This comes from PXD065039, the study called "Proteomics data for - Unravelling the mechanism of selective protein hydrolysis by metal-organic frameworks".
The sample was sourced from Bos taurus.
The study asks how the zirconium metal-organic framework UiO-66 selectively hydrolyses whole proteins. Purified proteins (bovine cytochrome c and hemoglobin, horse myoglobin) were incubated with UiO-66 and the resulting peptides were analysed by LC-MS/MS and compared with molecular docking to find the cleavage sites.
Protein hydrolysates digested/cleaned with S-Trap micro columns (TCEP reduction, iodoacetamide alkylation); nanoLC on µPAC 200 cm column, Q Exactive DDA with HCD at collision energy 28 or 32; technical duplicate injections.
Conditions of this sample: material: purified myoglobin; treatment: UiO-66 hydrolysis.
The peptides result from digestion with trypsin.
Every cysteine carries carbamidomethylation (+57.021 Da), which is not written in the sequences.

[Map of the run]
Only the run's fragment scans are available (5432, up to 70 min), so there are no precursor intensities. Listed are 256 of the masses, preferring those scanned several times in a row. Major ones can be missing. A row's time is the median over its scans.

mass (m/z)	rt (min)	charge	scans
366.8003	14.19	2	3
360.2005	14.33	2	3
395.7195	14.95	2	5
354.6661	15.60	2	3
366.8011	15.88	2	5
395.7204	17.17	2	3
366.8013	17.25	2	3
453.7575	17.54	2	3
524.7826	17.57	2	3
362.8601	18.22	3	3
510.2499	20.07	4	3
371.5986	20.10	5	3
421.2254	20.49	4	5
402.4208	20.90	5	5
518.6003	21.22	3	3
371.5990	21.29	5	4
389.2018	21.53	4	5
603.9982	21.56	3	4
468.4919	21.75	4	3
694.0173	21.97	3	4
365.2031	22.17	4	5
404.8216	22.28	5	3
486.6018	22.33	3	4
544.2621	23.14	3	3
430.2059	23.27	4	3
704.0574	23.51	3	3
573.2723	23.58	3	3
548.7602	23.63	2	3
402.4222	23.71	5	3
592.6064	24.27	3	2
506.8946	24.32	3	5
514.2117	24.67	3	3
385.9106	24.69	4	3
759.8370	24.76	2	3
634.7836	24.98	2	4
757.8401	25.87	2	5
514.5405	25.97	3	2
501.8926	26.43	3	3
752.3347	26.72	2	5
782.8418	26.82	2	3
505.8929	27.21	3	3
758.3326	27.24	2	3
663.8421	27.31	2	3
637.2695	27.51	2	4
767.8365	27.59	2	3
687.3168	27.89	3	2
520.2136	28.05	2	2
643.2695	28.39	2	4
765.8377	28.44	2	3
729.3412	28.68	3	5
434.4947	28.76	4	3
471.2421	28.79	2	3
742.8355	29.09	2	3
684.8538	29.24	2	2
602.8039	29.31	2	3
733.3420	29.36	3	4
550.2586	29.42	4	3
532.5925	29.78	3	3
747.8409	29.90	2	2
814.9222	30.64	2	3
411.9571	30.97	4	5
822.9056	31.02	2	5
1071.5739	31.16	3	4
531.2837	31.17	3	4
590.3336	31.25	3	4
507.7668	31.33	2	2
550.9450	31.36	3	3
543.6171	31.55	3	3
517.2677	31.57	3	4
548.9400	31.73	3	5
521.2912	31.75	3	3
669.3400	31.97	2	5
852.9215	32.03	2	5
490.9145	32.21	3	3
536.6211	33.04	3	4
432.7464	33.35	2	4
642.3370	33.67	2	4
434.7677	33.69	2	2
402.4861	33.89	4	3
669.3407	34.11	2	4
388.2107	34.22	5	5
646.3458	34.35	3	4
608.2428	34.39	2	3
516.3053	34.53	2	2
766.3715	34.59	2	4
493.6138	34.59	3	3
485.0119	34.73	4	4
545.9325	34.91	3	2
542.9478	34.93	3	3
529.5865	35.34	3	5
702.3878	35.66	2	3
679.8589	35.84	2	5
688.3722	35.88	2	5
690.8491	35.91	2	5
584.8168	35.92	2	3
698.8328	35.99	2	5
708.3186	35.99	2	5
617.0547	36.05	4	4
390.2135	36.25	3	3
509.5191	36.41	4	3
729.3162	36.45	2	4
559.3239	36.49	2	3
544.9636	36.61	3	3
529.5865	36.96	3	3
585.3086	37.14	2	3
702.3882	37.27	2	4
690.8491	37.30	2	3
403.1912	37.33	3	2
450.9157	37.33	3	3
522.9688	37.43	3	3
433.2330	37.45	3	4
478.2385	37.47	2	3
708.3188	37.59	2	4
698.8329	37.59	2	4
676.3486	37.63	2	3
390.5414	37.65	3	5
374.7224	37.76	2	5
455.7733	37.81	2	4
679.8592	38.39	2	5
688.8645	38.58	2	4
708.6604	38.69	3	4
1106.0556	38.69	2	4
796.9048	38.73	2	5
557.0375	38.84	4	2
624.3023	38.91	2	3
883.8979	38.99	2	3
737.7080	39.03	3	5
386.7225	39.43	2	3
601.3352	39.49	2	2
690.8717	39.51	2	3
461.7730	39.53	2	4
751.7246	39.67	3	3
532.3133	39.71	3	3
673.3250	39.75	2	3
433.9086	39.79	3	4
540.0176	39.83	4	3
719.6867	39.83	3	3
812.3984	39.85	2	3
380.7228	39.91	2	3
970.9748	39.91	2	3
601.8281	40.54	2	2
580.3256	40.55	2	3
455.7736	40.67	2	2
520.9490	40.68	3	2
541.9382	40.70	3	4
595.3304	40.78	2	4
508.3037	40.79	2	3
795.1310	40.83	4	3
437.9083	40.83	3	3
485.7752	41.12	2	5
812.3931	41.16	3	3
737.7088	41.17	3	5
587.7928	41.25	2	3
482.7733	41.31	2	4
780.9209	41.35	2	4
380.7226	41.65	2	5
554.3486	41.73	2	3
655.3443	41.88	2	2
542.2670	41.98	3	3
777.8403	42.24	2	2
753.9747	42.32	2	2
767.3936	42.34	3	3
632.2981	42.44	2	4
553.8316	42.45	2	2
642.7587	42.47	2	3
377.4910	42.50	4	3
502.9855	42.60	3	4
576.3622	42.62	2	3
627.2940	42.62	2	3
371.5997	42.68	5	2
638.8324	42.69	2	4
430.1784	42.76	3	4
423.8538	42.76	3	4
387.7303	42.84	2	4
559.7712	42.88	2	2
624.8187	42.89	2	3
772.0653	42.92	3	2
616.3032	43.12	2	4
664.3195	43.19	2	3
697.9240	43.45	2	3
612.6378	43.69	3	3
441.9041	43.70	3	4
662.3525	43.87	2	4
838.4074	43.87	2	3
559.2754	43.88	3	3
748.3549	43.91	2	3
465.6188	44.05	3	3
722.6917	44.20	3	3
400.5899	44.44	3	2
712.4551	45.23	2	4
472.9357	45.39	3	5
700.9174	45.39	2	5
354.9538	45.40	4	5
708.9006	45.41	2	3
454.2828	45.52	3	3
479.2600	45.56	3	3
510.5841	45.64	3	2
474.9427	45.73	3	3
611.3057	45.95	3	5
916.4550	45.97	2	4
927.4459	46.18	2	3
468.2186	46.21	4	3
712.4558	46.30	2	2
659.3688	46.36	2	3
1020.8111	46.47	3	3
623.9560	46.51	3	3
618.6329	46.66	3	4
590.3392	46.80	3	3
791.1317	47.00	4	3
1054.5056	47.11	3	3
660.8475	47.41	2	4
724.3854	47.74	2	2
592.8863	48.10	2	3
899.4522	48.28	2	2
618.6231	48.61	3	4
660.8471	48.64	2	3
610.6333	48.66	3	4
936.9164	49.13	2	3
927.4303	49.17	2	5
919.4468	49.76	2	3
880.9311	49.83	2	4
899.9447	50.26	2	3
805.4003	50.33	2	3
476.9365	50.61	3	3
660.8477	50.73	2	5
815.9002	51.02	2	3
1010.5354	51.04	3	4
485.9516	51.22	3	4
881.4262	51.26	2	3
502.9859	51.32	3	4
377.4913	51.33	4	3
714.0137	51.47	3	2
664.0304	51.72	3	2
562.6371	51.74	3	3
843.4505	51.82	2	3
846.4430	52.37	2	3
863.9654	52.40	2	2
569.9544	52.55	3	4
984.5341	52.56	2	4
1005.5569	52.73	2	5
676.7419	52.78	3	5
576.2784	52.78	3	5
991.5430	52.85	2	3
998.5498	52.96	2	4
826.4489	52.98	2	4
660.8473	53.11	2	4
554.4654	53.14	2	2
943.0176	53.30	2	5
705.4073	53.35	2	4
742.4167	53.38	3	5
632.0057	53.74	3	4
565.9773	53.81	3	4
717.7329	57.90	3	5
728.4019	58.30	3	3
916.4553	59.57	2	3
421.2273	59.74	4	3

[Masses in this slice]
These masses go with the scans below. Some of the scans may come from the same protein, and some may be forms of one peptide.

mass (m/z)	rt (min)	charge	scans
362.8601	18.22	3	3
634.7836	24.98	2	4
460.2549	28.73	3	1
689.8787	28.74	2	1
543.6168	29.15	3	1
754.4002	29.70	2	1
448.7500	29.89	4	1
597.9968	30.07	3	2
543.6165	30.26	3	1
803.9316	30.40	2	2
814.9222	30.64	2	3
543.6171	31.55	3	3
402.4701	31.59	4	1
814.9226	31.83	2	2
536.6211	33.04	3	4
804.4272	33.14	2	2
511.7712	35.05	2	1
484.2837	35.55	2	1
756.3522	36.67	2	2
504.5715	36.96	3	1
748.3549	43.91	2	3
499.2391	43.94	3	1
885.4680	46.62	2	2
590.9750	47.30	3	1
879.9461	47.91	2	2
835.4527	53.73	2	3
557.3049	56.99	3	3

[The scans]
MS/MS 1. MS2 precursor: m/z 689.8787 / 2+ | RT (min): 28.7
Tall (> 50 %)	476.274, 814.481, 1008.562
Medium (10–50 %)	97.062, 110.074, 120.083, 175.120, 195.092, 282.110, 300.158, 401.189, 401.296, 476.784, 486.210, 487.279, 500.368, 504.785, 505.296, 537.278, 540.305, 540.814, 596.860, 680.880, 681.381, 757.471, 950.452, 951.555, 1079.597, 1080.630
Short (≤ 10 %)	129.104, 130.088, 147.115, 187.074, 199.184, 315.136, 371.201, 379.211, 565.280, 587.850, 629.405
Match: ADIAGHGQEVLIR
Assignment confidence: 0.99
Next best: -
Assignments:
imm. H	110.07
y1	175.12
b2	187.07
b3	300.16
b4	371.20
internal IAGH	379.21
y3	401.30
y8²⁺	476.27
y4	500.37
y9²⁺	504.79
b11-H2O²⁺	537.28
y10²⁺	540.31
b6	565.28
y11-H2O²⁺	587.85
y11²⁺	596.86
y5	629.41
precursor-H2O²⁺	680.88
precursor-H2O²⁺ isotope	681.38
y6	757.47
y7	814.48
y8	951.56
y9	1008.56
y10	1079.60

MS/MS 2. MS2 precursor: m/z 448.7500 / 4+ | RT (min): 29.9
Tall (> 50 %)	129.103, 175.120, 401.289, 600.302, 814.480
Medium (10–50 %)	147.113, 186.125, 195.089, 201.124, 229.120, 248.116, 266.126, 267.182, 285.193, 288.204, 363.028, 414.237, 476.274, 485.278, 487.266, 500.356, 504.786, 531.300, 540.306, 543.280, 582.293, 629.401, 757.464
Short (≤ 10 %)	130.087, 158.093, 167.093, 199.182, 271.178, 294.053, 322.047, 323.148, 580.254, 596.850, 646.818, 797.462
Against scan 1, this peptide measures about 413.23 Da heavier. Recurring here: scan 1's y4, y5, y6, y7, y8²⁺, y9²⁺, y10²⁺ and y11²⁺. Shifted by that mass: scan 1's b2 to 600.30 (b6 here).
Match: GKVEADIAGHGQEVLIR
Assignment confidence: 0.99
Next best: -
Assignments:
y1-NH3	158.09
internal GH-CO	167.09
y1	175.12
b2	186.13
internal GH	195.09
internal VE-CO	201.12
internal VE	229.12
internal AGH	266.13
b3-H2O	267.18
y2-NH3	271.18
b3	285.19
y2	288.20
internal HGQ	323.15
y3	401.29
b4	414.24
y8²⁺	476.27
b5	485.28
y4	500.36
y9²⁺	504.79
y10-H2O²⁺	531.30
y10²⁺	540.31
b12²⁺	582.29
y11²⁺	596.85
b6	600.30
y5	629.40
b13²⁺	646.82
y6	757.46
y7-NH3	797.46
y7	814.48

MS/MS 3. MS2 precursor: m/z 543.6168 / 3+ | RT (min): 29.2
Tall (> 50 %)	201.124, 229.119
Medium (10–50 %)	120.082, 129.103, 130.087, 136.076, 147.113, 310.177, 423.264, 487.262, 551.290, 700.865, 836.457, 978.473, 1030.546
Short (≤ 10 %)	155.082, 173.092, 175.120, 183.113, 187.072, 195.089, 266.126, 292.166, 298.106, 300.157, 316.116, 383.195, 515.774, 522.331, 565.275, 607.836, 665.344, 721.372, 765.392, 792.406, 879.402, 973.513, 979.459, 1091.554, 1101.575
Match: none found

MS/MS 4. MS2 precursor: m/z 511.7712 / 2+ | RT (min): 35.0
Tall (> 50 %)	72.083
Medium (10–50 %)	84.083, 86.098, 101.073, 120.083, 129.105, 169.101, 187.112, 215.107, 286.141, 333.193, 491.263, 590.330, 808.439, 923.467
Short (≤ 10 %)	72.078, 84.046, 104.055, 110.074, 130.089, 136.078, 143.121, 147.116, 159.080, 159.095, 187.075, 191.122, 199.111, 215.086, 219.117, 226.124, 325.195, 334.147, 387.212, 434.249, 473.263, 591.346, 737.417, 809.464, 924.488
Match: VDAFVGTWK
Assignment confidence: 0.99
Next best: -
Assignments:
imm. V	72.08
imm. F	120.08
y1-NH3	130.09
y1	147.12
b3	286.14
y2	333.19
y4	491.26
y5	590.33
y7	808.44
y8	923.47

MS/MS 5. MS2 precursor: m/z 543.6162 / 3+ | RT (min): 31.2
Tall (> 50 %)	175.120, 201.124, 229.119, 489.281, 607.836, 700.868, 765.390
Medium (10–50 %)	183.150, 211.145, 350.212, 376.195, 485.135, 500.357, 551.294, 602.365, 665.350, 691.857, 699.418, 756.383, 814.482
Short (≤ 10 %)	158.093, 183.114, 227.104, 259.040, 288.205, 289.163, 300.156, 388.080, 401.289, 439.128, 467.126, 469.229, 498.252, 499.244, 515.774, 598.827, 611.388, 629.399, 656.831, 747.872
Match: no peptide assigned

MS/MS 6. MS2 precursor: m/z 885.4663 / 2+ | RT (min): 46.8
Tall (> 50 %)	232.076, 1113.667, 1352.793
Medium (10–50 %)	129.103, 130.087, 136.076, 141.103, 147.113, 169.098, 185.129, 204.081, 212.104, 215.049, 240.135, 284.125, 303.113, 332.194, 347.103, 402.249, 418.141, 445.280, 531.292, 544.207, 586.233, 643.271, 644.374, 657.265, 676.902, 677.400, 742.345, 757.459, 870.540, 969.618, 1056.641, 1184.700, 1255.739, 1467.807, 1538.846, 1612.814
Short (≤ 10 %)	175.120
Match: ACADPAAGSVILLENLR
Assignment confidence: 0.99
Next best: -
Assignments:
internal PA-CO	141.10
internal PA	169.10
y1	175.12
a2	204.08
b2	232.08
internal PAA	240.14
internal ADP	284.13
b3	303.11
internal CAD	347.10
y3	402.25
b4	418.14
y4	531.29
b6	586.23
y5	644.37
b7	657.27
y13²⁺	676.90
y13²⁺ isotope	677.40
y6	757.46
y7	870.54
y8	969.62
y9	1056.64
y10	1113.67
y11	1184.70
y12	1255.74
y13	1352.79
y14	1467.81
y15	1538.85

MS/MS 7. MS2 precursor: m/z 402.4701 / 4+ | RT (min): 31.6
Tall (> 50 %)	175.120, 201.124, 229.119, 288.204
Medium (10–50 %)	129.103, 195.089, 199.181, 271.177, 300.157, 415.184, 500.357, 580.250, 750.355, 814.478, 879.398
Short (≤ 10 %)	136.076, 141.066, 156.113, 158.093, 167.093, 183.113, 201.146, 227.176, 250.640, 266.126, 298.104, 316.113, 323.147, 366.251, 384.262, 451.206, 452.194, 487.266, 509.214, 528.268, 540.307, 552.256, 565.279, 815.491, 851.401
Relative to scan 2, this peptide measures about 185.12 Da lighter. The peaks in common include scan 2's y1, y2, y4, y7 and y10²⁺. Moved by the same mass: that scan's b4 to 229.12 (b2 here), b5 to 300.16 (b3 here), b6 to 415.18 (b4 here).
Match: VEADIAGHGQEVLIR
Assignment confidence: 0.99
Next best: -
Assignments:
y1-NH3	158.09
internal GH-CO	167.09
y1	175.12
internal GH	195.09
internal LI-CO	199.18
a2	201.12
y3²⁺	201.15
internal LI	227.18
b2	229.12
internal AGH	266.13
y2-NH3	271.18
y2	288.20
internal EAD-H2O	298.10
b3	300.16
internal EAD	316.11
internal HGQ	323.15
y3-NH3	384.26
b4	415.18
y4	500.36
b5	528.27
y10²⁺	540.31
y7	814.48

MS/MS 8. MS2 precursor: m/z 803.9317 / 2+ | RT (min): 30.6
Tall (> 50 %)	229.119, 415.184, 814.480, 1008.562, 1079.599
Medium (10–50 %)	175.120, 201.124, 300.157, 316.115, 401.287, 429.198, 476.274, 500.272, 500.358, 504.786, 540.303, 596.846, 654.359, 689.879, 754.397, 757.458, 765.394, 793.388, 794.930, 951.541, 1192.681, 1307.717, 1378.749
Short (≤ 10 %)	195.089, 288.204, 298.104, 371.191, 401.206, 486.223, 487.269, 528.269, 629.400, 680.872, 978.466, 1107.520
Same neutral mass as scan 7, in a different charge state. Shared peaks include scan 7's b3, b4, b5, y1, y2, y4, y7 and y10²⁺.
Match: VEADIAGHGQEVLIR
Assignment confidence: 0.99
Next best: -
Assignments:
y1	175.12
internal GH	195.09
a2	201.12
b2	229.12
y2	288.20
internal EAD-H2O	298.10
b3	300.16
internal EAD	316.12
internal ADIA	371.19
y3	401.29
b4	415.18
internal EADI	429.20
y8²⁺	476.27
a5	500.27
y4	500.36
y9²⁺	504.79
b5	528.27
y10²⁺	540.30
y11²⁺	596.85
y5	629.40
y12²⁺	654.36
y13-H2O²⁺	680.87
y13²⁺	689.88
y14²⁺	754.40
y6	757.46
a8	765.39
b8	793.39
precursor-H2O²⁺	794.93
y7	814.48
y8	951.54
b10	978.47
y9	1008.56
y10	1079.60
b11	1107.52
y11	1192.68
y12	1307.72
y13	1378.75

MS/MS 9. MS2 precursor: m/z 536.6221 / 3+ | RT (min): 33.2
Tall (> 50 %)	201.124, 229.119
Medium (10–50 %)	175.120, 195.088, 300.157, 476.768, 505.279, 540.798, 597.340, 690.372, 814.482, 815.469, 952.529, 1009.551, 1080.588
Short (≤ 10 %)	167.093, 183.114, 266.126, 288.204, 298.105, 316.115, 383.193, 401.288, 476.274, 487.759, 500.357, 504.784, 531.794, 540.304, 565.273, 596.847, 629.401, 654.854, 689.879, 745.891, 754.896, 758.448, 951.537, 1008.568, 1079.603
Relative to scan 7, the neutral mass is about 0.99 Da heavier. Shared peaks include that scan's b2, b3, y1, y2 and y4. Shifted by that mass, divided by the ion's charge: that scan's y7 to 815.47, y10²⁺ to 540.80.
Match: VEADIAGHGQ(+0.98)EVLIR
Assignment confidence: 0.99
Next best: -
Assignments:
internal GH-CO	167.09
y1	175.12
internal GH	195.09
a2	201.12
b2	229.12
internal AGH	266.13
y2	288.20
internal EAD-H2O	298.11
b3	300.16
internal EAD	316.12
y3	401.29
y8²⁺	476.77
y4	500.36
y9²⁺	505.28
y10-H2O²⁺	531.79
y10²⁺	540.80
y11²⁺	597.34
y5	629.40
y12²⁺	654.85
y13²⁺	690.37
y14-H2O²⁺	745.89
y14²⁺	754.90
y6	758.45
y7	815.47
y8	952.53
y9	1009.55
y10	1080.59

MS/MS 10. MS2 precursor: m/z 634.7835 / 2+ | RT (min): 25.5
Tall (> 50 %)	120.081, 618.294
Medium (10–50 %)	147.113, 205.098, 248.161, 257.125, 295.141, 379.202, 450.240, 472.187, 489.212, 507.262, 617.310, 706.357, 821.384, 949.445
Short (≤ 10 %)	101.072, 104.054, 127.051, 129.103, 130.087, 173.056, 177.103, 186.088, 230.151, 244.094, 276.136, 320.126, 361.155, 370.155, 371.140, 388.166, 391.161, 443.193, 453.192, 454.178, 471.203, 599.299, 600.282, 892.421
Match: GDFGADAQGAMTK
Assignment confidence: 0.99
Next best: -
Assignments:
imm. Q	101.07
imm. M	104.05
imm. F	120.08
y1-H2O	129.10
y1-NH3	130.09
y1	147.11
b2	173.06
internal FG-CO	177.10
internal QG	186.09
internal FG	205.10
y2-H2O	230.15
internal GAD	244.09
y2	248.16
internal AQG	257.13
internal FGA	276.14
b3	320.13
internal GAMT	361.16
y3	379.20
internal QGAM	388.17
internal DFGA	391.16
y4	450.24
y5	507.26
y6-H2O	617.31
y6-NH3	618.29
y7	706.36
y8	821.38
y9	892.42
y10	949.45

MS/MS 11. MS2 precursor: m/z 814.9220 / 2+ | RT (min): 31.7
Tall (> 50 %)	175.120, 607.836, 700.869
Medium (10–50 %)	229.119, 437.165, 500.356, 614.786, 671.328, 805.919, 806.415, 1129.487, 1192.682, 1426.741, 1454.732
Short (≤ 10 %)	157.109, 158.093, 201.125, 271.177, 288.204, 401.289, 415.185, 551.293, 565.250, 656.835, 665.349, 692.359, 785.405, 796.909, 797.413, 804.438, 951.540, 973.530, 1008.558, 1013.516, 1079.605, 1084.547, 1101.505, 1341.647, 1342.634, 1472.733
Compared with scan 7, this peptide measures about 21.98 Da heavier. The peaks in common include that scan's b2, y1, y2 and y4. Shifted by that mass: that scan's b4 to 437.17.
Match: VEADIAGHGQEVLIR plus a sodium ion in place of a proton (+21.982 Da), site not determined
Assignment confidence: 0.90
Next best: -
Assignments:
y1-H2O	157.11
y1-NH3	158.09
y1	175.12
a2	201.13
b2	229.12
y2-NH3	271.18
y2	288.20
y3	401.29
b4	437.17
y4	500.36
b11²⁺	565.25
b12²⁺	614.79
y12-NH3²⁺	656.84
y12²⁺	665.35
b13²⁺	671.33
y13-NH3²⁺	692.36
y13²⁺	700.87
precursor-H2O²⁺	805.92
precursor-NH3²⁺	806.42
y8	951.54
y9	1008.56
y10	1079.61
a11	1101.51
b11	1129.49
y11	1192.68
b13	1341.65
a14	1426.74
b14	1454.73

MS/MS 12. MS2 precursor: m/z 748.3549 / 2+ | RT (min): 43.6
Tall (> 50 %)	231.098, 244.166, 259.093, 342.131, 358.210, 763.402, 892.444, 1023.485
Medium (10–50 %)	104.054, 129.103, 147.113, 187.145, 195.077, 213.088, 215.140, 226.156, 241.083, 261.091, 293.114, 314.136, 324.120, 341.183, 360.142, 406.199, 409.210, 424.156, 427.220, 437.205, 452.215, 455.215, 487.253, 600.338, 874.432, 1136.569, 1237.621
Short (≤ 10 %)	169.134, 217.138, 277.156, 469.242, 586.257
Match: EETLMEYLENPK
Assignment confidence: 0.99
Next best: -
Assignments:
imm. M	104.05
y1-H2O	129.10
y1	147.11
internal TL-CO	187.15
internal TL	215.14
y2-H2O	226.16
a2	231.10
b2-H2O	241.08
y2	244.17
b2	259.09
internal ME	261.09
internal YL	277.16
internal EY	293.11
y3-NH3	341.18
b3-H2O	342.13
y3	358.21
b3	360.14
internal EYL	406.20
internal MEY	424.16
b4-H2O	455.22
y4-H2O	469.24
y4	487.25
b5-H2O	586.26
y5	600.34
y6	763.40
y7-H2O	874.43
y7	892.44
y8	1023.49
y9	1136.57
y10	1237.62

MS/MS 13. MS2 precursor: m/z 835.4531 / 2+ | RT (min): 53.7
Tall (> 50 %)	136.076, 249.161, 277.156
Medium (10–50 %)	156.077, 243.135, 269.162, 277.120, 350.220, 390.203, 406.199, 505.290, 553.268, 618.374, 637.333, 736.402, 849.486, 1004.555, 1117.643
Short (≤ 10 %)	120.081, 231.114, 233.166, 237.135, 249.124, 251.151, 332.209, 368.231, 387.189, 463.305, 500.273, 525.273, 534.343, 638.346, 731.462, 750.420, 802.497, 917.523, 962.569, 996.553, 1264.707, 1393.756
Match: YLEFISDAIIHVLH
Assignment confidence: 0.99
Next best: -
Assignments:
imm. F	120.08
imm. Y	136.08
y1	156.08
internal HV	237.14
internal LE	243.14
internal EF-CO	249.12
a2	249.16
y2-H2O	251.15
y2	269.16
internal EF	277.12
b2	277.16
y3-H2O	350.22
y3	368.23
internal ISDA	387.19
internal LEF	390.20
b3	406.20
internal IIHV	463.31
y4	505.29
a4	525.27
b4	553.27
y5	618.37
y6	731.46
y7	802.50
y8	917.52
y9	1004.56
y10	1117.64
y11	1264.71
y12	1393.76

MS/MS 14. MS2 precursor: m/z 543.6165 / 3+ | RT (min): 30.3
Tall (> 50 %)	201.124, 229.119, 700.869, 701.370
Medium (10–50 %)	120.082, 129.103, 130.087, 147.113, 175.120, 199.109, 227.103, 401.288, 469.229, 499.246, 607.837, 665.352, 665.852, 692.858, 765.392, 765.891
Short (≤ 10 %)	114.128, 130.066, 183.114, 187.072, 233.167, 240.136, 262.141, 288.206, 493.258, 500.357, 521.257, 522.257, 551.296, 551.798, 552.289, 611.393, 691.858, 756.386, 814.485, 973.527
Same neutral mass as scan 11, at another charge. A modification may sit on another residue here, which would move the fragments between the two sites. Shared peaks include scan 11's b2, y1, y2, y3, y4, y12²⁺ and y13²⁺.
Match: VEADIAGHGQEVLIR and a sodium ion in place of a proton (+21.982 Da), position not fixed by the fragments
Assignment confidence: 0.90
Next best: -
Assignments:
y1	175.12
internal AD	187.07
a2	201.12
b2	229.12
y2	288.21
y3	401.29
y4	500.36
y10²⁺	551.30
y11²⁺	607.84
y12²⁺	665.35
y12²⁺ isotope	665.85
y13-H2O²⁺	691.86
y13²⁺	700.87
y13²⁺ isotope	701.37
y14-H2O²⁺	756.39
y14²⁺	765.39
y14²⁺ isotope	765.89
y8	973.53

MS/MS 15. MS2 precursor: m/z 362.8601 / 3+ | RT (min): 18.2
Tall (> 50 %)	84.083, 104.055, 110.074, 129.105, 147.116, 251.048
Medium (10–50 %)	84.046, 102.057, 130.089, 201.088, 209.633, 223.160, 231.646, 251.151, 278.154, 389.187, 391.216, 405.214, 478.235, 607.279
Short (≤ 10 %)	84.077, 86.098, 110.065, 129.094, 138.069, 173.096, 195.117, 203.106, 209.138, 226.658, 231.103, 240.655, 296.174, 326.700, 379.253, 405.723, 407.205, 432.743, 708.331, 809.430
Match: HLKTEAEMK
Assignment confidence: 0.99
Next best: -
Assignments:
imm. K-NH3	84.08
imm. L/I	86.10
imm. E	102.06
imm. M	104.06
imm. H	110.07
y1-H2O	129.11
y1-NH3	130.09
y1	147.12
internal EA	201.09
a2	223.16
b4-H2O²⁺	231.65
b4²⁺	240.66
b2	251.15
y2	278.15
b3	379.25
y3-H2O	389.19
b7²⁺	405.21
y4	478.24
y5	607.28
y6	708.33
b7	809.43

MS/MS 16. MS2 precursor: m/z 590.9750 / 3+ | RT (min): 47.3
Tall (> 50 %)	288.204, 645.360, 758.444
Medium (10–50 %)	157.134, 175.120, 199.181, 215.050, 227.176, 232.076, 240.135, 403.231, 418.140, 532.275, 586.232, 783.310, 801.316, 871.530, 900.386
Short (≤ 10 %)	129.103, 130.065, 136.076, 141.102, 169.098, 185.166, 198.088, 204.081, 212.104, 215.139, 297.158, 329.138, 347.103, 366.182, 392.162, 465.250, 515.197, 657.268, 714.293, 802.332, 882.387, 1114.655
Against scan 6, the neutral mass is about 0.99 Da heavier. The peaks in common include that scan's b2, b4, b6, b7 and y1. Moved by the same mass: that scan's y3 to 403.23, y4 to 532.28, y5 to 645.36, y6 to 758.44, y7 to 871.53.
Match: ACADPAAGSVILLEN(+0.98)LR
Assignment confidence: 0.99
Next best: -
Assignments:
internal PA-CO	141.10
internal PA	169.10
y1	175.12
internal IL-CO	199.18
a2	204.08
internal IL	227.18
b2	232.08
internal PAA	240.14
y2	288.20
internal PAAG	297.16
internal CAD	347.10
y3	403.23
b4	418.14
b5	515.20
y4	532.28
b6	586.23
y5	645.36
b7	657.27
b8	714.29
y6	758.44
b9-H2O	783.31
b9	801.32
y7	871.53
b10-H2O	882.39
b10	900.39
y10	1114.66

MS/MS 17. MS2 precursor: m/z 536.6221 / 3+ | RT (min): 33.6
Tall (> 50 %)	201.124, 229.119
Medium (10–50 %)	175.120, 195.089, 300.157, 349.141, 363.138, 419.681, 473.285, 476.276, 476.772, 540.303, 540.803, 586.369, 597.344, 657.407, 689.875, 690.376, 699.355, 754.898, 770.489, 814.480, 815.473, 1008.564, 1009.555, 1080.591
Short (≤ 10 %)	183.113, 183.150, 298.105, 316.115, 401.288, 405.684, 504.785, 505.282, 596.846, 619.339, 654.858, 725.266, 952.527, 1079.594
Same precursor as scan 9 and at about the same time. Recurring here: scan 9's y9, y9²⁺, y10, y10²⁺, y11²⁺, y12²⁺, y13²⁺ and y14²⁺.
Match: VEADIAGHGQ(+0.98)EVLIR
Assignment confidence: 0.90
Next best: -
Assignments:
y1	175.12
internal GH	195.09
a2	201.12
b2	229.12
internal EAD-H2O	298.11
b3	300.16
internal EAD	316.12
y3	401.29
y8²⁺	476.77
y9²⁺	505.28
y10²⁺	540.80
y11²⁺	597.34
y12²⁺	654.86
y13²⁺	690.38
y14²⁺	754.90
y7	815.47
y8	952.53
y9	1009.56
y10	1080.59

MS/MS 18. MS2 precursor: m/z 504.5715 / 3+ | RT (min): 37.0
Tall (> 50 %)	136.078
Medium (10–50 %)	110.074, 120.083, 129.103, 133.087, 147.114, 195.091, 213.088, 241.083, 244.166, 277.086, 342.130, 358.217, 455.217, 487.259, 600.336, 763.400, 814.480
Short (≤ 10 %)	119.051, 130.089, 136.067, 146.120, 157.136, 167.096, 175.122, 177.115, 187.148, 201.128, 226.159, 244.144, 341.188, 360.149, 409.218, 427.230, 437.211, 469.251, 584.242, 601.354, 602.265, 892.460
Compared with scan 12, the neutral mass is about 16.00 Da heavier. The peaks in common include that scan's y1, y2, y5 and y6.
Match: EETLM(+15.99)EYLENPK
Assignment confidence: 0.90
Next best: -
Assignments:
y1-H2O	129.10
y1-NH3	130.09
imm. Y	136.08
y1	147.11
b2-H2O	241.08
y2	244.17
internal M(+15.99)E	277.09
b3-H2O	342.13
b4-H2O	455.22
y5	600.34
y6	763.40

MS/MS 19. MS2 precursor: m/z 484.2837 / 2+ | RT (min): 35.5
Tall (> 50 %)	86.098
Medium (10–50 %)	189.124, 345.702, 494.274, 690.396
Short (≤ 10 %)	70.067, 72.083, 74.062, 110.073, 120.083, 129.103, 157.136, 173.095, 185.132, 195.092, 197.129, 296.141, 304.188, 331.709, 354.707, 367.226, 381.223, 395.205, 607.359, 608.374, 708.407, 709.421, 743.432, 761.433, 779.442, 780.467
Match: HGTVVLTALG
Assignment confidence: 0.99
Next best: -
Assignments:
imm. V	72.08
imm. L/I	86.10
imm. H	110.07
y2	189.12
b7-H2O²⁺	345.70
b7²⁺	354.71
b8-H2O²⁺	381.22
b4	395.21
b5	494.27
b6	607.36
b7-H2O	690.40
b7	708.41
b8-H2O	761.43
b8	779.44

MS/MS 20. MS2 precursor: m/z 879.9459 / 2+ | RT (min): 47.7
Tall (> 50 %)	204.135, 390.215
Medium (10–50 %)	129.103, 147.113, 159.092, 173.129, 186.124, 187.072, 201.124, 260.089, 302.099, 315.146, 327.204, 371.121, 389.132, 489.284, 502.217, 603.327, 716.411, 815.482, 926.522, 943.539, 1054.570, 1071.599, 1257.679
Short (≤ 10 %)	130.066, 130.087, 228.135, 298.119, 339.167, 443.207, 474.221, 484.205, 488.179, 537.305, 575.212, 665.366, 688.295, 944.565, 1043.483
Match: LSDGEWQQVLNVWGK
Assignment confidence: 0.99
Next best: -
Assignments:
y1-H2O	129.10
y1-NH3	130.09
y1	147.11
imm. W	159.09
a2	173.13
y2-H2O	186.12
internal GE	187.07
b2	201.12
y2	204.14
internal QV	228.14
internal SDG	260.09
internal DGE	302.10
internal WQ	315.15
internal VLN	327.20
internal SDGE	389.13
y3	390.22
internal WQQ	443.21
a5	474.22
b5-H2O	484.21
internal DGEW	488.18
y4	489.28
b5	502.22
y5	603.33
b6	688.30
y6	716.41
y7	815.48
y8-NH3	926.52
y8	943.54
b9	1043.48
y9-NH3	1054.57
y9	1071.60
y10	1257.68

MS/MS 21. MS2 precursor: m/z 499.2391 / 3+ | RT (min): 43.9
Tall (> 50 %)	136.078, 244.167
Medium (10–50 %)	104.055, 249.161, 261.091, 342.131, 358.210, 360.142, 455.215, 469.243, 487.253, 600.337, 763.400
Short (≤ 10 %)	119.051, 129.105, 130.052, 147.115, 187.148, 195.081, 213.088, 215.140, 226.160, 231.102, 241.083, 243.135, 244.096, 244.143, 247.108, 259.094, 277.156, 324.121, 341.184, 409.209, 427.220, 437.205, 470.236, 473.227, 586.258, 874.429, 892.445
Same neutral mass as scan 12, at another charge and at about the same time. The peaks in common include scan 12's b3, y1, y2, y3, y4, y5, y6 and y7.
Match: EETLMEYLENPK
Assignment confidence: 0.99
Next best: -
Assignments:
imm. M	104.06
y1-H2O	129.11
imm. Y	136.08
y1	147.12
internal TL	215.14
b2-H2O	241.08
internal LE	243.14
internal EN	244.10
y2	244.17
internal YL-CO	249.16
b2	259.09
internal ME	261.09
internal YL	277.16
y3-NH3	341.18
b3-H2O	342.13
y3	358.21
b3	360.14
b4-H2O	455.22
y4-H2O	469.24
b4	473.23
y4	487.25
b5-H2O	586.26
y5	600.34
y6	763.40
y7-H2O	874.43
y7	892.45

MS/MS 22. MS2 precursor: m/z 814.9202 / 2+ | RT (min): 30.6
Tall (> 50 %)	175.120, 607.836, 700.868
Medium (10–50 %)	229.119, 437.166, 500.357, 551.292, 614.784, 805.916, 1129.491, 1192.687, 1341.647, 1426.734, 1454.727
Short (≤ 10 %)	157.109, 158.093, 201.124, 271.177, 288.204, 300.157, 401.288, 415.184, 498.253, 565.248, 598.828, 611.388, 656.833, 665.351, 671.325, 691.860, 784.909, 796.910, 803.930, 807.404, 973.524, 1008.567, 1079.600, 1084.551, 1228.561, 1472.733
The same neutral mass as scan 14, in a different charge state and at about the same time. A modification may sit on another residue here, which would move the fragments between the two sites. The peaks in common include scan 14's b2, y1, y2, y3, y4, y12²⁺ and y13²⁺.
Match: VEADIAGHGQEVLIR with a sodium ion in place of a proton (+21.982 Da) (unlocalised)
Assignment confidence: 0.90
Next best: -
Assignments:
y1-H2O	157.11
y1-NH3	158.09
y1	175.12
a2	201.12
b2	229.12
y2-NH3	271.18
y2	288.20
b3	300.16
y3	401.29
b4	437.17
y4	500.36
b11²⁺	565.25
y5-H2O	611.39
b12²⁺	614.78
y12-NH3²⁺	656.83
y12²⁺	665.35
b13²⁺	671.33
y13-H2O²⁺	691.86
y13²⁺	700.87
precursor-H2O²⁺	805.92
y9	1008.57
y10	1079.60
b11	1129.49
y11	1192.69
b12	1228.56
b13	1341.65
a14	1426.73
b14	1454.73

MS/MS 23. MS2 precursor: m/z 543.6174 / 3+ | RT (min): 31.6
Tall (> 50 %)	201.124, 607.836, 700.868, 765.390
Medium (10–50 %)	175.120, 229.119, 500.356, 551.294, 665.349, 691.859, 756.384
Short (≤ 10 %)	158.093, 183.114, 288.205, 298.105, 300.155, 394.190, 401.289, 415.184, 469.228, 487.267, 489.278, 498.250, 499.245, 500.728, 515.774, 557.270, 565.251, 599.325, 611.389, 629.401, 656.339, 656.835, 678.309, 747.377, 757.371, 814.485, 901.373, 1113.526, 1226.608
The same neutral mass and time as scan 11, whose b2, b11²⁺, y2, y3, y4, y12²⁺ and y13²⁺ recur. So it is probably the same peptide, though this scan can't settle it alone.
Match: no peptide assigned

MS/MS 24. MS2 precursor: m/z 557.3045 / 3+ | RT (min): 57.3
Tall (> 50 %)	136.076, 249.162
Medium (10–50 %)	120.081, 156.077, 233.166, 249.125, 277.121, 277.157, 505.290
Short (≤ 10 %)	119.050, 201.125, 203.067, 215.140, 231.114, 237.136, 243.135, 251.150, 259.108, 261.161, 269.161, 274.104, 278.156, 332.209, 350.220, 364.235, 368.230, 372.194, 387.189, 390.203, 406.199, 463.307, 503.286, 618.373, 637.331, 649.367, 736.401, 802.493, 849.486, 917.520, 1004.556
Same neutral mass as scan 13, at another charge, but 4 min later. The peaks in common include scan 13's y1, y2, y3, y4, y5, y7, y8 and y9.
Match: YLEFISDAIIHVLH
Assignment confidence: 0.99
Next best: -
Assignments:
imm. F	120.08
imm. Y	136.08
y1	156.08
internal IS	201.13
internal SD	203.07
internal LE-CO	215.14
internal FI-CO	233.17
internal HV	237.14
internal LE	243.14
internal EF-CO	249.13
a2	249.16
y2-H2O	251.15
internal EF-H2O	259.11
internal FI	261.16
y2	269.16
internal SDA	274.10
internal EF	277.12
b2	277.16
y3-H2O	350.22
internal IIH	364.24
y3	368.23
internal LEF-H2O	372.19
internal ISDA	387.19
internal LEF	390.20
b3	406.20
internal IIHV	463.31
internal LEFI	503.29
y4	505.29
y5	618.37
y7	802.49
y8	917.52
y9	1004.56

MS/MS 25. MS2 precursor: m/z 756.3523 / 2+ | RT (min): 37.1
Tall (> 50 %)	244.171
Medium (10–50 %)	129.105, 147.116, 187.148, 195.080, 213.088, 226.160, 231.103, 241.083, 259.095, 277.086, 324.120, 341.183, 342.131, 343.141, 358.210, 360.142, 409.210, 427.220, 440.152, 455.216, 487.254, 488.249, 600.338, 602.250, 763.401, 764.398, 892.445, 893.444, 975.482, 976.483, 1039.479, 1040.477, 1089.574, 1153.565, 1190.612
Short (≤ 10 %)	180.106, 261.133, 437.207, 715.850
Same neutral mass as scan 18, at another charge and at about the same time. The peaks in common include scan 18's y1, y5 and y6.
Match: EETLM(+15.99)EYLENPK
Assignment confidence: 0.99
Next best: -
Assignments:
y1	147.12
b2-H2O	241.08
b2	259.10
y3-NH3	341.18
b3-H2O	342.13
y3	358.21
b3	360.14
internal M(+15.99)EY	440.15
b4-H2O	455.22
y4	487.25
y5	600.34
b5-H2O	602.25
y6	763.40
y7	892.45
y8-CH4SO	975.48
y8	1039.48

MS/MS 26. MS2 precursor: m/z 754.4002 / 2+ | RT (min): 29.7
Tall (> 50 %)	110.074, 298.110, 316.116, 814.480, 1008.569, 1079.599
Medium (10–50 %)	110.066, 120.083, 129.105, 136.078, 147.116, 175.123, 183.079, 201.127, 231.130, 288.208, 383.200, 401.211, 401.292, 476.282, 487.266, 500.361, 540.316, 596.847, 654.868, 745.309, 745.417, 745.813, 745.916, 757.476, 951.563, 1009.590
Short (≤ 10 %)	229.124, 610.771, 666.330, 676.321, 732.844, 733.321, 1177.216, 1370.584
Relative to scan 8, the neutral mass is about 99.06 Da lighter. Shared peaks include that scan's y6, y7, y8, y8²⁺, y9, y10, y10²⁺ and y11²⁺. Moved by the same mass: that scan's b4 to 316.12 (b3 here).
Match: EADIAGHGQEVLIR
Assignment confidence: 0.99
Next best: -
Assignments:
imm. H	110.07
y1	175.12
b2-H2O	183.08
y2	288.21
b3-H2O	298.11
b3	316.12
y3	401.29
y8²⁺	476.28
y4	500.36
y10²⁺	540.32
y11²⁺	596.85
b7-H2O	676.32
b8-H2O	733.32
y6	757.48
y7	814.48
y8	951.56
y9	1008.57
y10	1079.60

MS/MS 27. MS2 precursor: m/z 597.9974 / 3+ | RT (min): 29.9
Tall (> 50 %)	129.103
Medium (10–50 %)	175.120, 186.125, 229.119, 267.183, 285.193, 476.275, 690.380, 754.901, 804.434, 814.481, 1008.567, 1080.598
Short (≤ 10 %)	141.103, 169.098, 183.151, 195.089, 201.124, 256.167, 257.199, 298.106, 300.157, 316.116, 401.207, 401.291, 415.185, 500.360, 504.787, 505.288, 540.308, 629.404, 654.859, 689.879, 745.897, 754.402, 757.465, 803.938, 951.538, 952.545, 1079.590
Same neutral mass as scan 2, at another charge and at about the same time. The peaks in common include that scan's y3, y4, y5, y6, y7, y8²⁺, y9²⁺ and y10²⁺.
Match: GKVEADIAGHGQEVLIR
Assignment confidence: 0.99
Next best: -
Assignments:
b2-NH3	169.10
y1	175.12
b2	186.13
internal GH	195.09
internal VE-CO	201.12
internal VE	229.12
a3	257.20
b3-H2O	267.18
b3	285.19
internal EAD-H2O	298.11
internal VEA	300.16
internal EAD	316.12
y3	401.29
internal VEAD	415.19
y8²⁺	476.28
y4	500.36
y9²⁺	504.79
y9²⁺ isotope	505.29
y10²⁺	540.31
y5	629.40
y13²⁺	689.88
y14-NH3²⁺	745.90
y14²⁺	754.40
y6	757.47
y15²⁺	803.94
y7	814.48
y8	951.54
y8 isotope	952.55
y9	1008.57
y10	1079.59
y10 isotope	1080.60

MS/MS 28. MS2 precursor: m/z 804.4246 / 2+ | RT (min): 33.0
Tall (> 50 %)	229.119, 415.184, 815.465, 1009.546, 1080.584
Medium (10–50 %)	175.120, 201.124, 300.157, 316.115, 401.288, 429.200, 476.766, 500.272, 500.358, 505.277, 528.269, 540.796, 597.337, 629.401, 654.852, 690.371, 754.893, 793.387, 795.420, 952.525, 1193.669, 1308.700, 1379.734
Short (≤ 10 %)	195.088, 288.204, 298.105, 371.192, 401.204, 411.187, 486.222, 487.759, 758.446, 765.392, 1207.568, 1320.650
Same neutral mass as scan 9, in a different charge state and at about the same time. Shared peaks include scan 9's y9, y9²⁺, y10, y10²⁺, y11²⁺, y12²⁺, y13²⁺ and y14²⁺.
Match: VEADIAGHGQ(+0.98)EVLIR
Assignment confidence: 0.99
Next best: -
Assignments:
y1	175.12
internal GH	195.09
a2	201.12
b2	229.12
y2	288.20
internal EAD-H2O	298.11
b3	300.16
internal EAD	316.12
internal ADIA	371.19
y3	401.29
b4	415.18
internal EADI	429.20
y8²⁺	476.77
a5	500.27
y4	500.36
y9²⁺	505.28
b5	528.27
y10²⁺	540.80
y11²⁺	597.34
y5	629.40
y12²⁺	654.85
y13²⁺	690.37
y14²⁺	754.89
y6	758.45
a8	765.39
b8	793.39
precursor-H2O²⁺	795.42
y7	815.47
y8	952.53
y9	1009.55
y10	1080.58
y11	1193.67
b12	1207.57
y12	1308.70
b13	1320.65
y13	1379.73

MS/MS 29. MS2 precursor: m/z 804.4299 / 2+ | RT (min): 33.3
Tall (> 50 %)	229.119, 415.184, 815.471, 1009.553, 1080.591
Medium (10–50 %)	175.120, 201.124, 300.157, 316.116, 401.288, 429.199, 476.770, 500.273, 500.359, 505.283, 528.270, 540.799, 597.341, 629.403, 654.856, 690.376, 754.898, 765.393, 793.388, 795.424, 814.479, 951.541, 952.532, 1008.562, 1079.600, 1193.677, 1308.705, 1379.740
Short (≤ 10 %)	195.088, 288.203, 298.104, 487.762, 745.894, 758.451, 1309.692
Same neutral mass as scan 9, at another charge and at about the same time. The peaks in common include scan 9's y9, y9²⁺, y10, y10²⁺, y11²⁺, y12²⁺, y13²⁺ and y14²⁺.
Match: VEADIAGHGQ(+0.98)EVLIR
Assignment confidence: 0.90
Next best: -
Assignments:
y1	175.12
internal GH	195.09
a2	201.12
b2	229.12
y2	288.20
internal EAD-H2O	298.10
b3	300.16
internal EAD	316.12
y3	401.29
b4	415.18
internal EADI	429.20
y8²⁺	476.77
a5	500.27
y4	500.36
y9²⁺	505.28
b5	528.27
y10²⁺	540.80
y11²⁺	597.34
y5	629.40
y12²⁺	654.86
y13²⁺	690.38
y14-H2O²⁺	745.89
y14²⁺	754.90
y6	758.45
a8	765.39
b8	793.39
precursor-H2O²⁺	795.42
y7	815.47
y8	952.53
y9	1009.55
y10	1080.59
y11	1193.68
y12	1308.71
y13	1379.74

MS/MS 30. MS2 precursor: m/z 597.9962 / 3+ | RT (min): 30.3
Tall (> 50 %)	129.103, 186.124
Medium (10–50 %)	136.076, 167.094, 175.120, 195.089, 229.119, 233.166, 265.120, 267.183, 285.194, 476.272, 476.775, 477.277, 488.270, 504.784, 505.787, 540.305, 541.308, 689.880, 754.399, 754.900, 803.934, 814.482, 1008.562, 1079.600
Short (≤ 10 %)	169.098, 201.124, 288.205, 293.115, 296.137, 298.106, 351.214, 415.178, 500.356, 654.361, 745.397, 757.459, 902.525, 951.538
The same precursor as scan 27 and at about the same time. The peaks in common include scan 27's y8²⁺, y9, y9²⁺, y10, y10²⁺, y13²⁺, y14²⁺ and y15²⁺.
Match: GKVEADIAGHGQEVLIR
Assignment confidence: 0.99
Next best: -
Assignments:
internal GH-CO	167.09
b2-NH3	169.10
y1	175.12
b2	186.12
internal GH	195.09
internal VE-CO	201.12
internal VE	229.12
b3-H2O	267.18
b3	285.19
y2	288.21
y8²⁺	476.27
y8²⁺ isotope	476.78
y4	500.36
y9²⁺	504.78
y10²⁺	540.31
y12²⁺	654.36
y13²⁺	689.88
y14-H2O²⁺	745.40
y14²⁺	754.40
y14²⁺ isotope	754.90
y6	757.46
y15²⁺	803.93
y7	814.48
y8	951.54
y9	1008.56
y10	1079.60

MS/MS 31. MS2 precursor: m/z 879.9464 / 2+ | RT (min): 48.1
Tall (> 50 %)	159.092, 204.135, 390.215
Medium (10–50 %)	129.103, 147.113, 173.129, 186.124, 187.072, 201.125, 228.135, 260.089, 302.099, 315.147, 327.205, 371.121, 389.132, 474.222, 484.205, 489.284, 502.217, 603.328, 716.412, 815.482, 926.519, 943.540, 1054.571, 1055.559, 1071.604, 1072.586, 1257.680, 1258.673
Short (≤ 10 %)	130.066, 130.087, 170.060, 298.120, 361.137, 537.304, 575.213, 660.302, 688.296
The same precursor as scan 20 and at about the same time. Recurring here: that scan's y3, y4, y5, y6, y7, y8, y9 and y10.
Match: LSDGEWQQVLNVWGK
Assignment confidence: 0.99
Next best: -
Assignments:
y1-H2O	129.10
y1-NH3	130.09
y1	147.11
imm. W	159.09
a2	173.13
y2-H2O	186.12
internal GE	187.07
b2	201.13
y2	204.14
internal QV	228.14
internal SDG	260.09
internal DGE	302.10
internal WQ	315.15
internal VLN	327.21
internal SDGE	389.13
y3	390.22
a5	474.22
b5-H2O	484.21
y4	489.28
b5	502.22
y5	603.33
a6	660.30
b6	688.30
y6	716.41
y7	815.48
y8-NH3	926.52
y8	943.54
y9-NH3	1054.57
y9	1071.60
y10	1257.68

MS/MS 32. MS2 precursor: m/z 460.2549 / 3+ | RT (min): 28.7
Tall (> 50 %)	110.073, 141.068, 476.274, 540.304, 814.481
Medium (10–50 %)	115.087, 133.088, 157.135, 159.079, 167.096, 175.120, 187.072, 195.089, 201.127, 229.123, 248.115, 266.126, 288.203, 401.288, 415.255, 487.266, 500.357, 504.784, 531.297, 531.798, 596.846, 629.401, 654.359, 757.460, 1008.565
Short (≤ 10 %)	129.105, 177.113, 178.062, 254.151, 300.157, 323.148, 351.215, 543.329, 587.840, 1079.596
Same neutral mass as scan 1, at another charge and at about the same time. The peaks in common include scan 1's y6, y7, y8²⁺, y9, y9²⁺, y10, y10²⁺ and y11²⁺.
Match: ADIAGHGQEVLIR
Assignment confidence: 0.99
Next best: -
Assignments:
imm. H	110.07
a2	159.08
y1	175.12
b2	187.07
internal GH	195.09
internal AGH	266.13
y2	288.20
b3	300.16
internal HGQ	323.15
y3	401.29
y8²⁺	476.27
y4	500.36
y9²⁺	504.78
y10-H2O²⁺	531.30
y10²⁺	540.30
y11-H2O²⁺	587.84
y11²⁺	596.85
y5	629.40
y12²⁺	654.36
y6	757.46
y7	814.48
y9	1008.57
y10	1079.60

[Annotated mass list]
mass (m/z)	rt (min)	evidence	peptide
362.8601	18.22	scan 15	HLKTEAEMK
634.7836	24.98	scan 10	GDFGADAQGAMTK
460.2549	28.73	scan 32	ADIAGHGQEVLIR
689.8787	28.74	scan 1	ADIAGHGQEVLIR
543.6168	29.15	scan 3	not assigned
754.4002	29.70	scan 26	EADIAGHGQEVLIR
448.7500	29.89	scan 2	GKVEADIAGHGQEVLIR
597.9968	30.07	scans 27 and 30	GKVEADIAGHGQEVLIR
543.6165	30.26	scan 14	VEADIAGHGQEVLIR + a sodium ion in place of a proton (+21.982 Da) (site open)
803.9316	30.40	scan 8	VEADIAGHGQEVLIR
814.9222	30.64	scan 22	VEADIAGHGQEVLIR with a sodium ion in place of a proton (+21.982 Da); the site is not settled
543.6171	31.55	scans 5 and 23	not assigned
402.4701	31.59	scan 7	VEADIAGHGQEVLIR
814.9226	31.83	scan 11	VEADIAGHGQEVLIR plus a sodium ion in place of a proton (+21.982 Da), site not determined
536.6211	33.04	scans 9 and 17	VEADIAGHGQ(+0.98)EVLIR
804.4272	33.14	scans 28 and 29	VEADIAGHGQ(+0.98)EVLIR
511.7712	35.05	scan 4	VDAFVGTWK
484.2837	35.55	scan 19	HGTVVLTALG
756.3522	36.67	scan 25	EETLM(+15.99)EYLENPK
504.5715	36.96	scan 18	EETLM(+15.99)EYLENPK
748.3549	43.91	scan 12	EETLMEYLENPK
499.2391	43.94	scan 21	EETLMEYLENPK
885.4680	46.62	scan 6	ACADPAAGSVILLENLR
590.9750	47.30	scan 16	ACADPAAGSVILLEN(+0.98)LR
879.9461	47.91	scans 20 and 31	LSDGEWQQVLNVWGK
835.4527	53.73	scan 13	YLEFISDAIIHVLH
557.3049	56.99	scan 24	YLEFISDAIIHVLH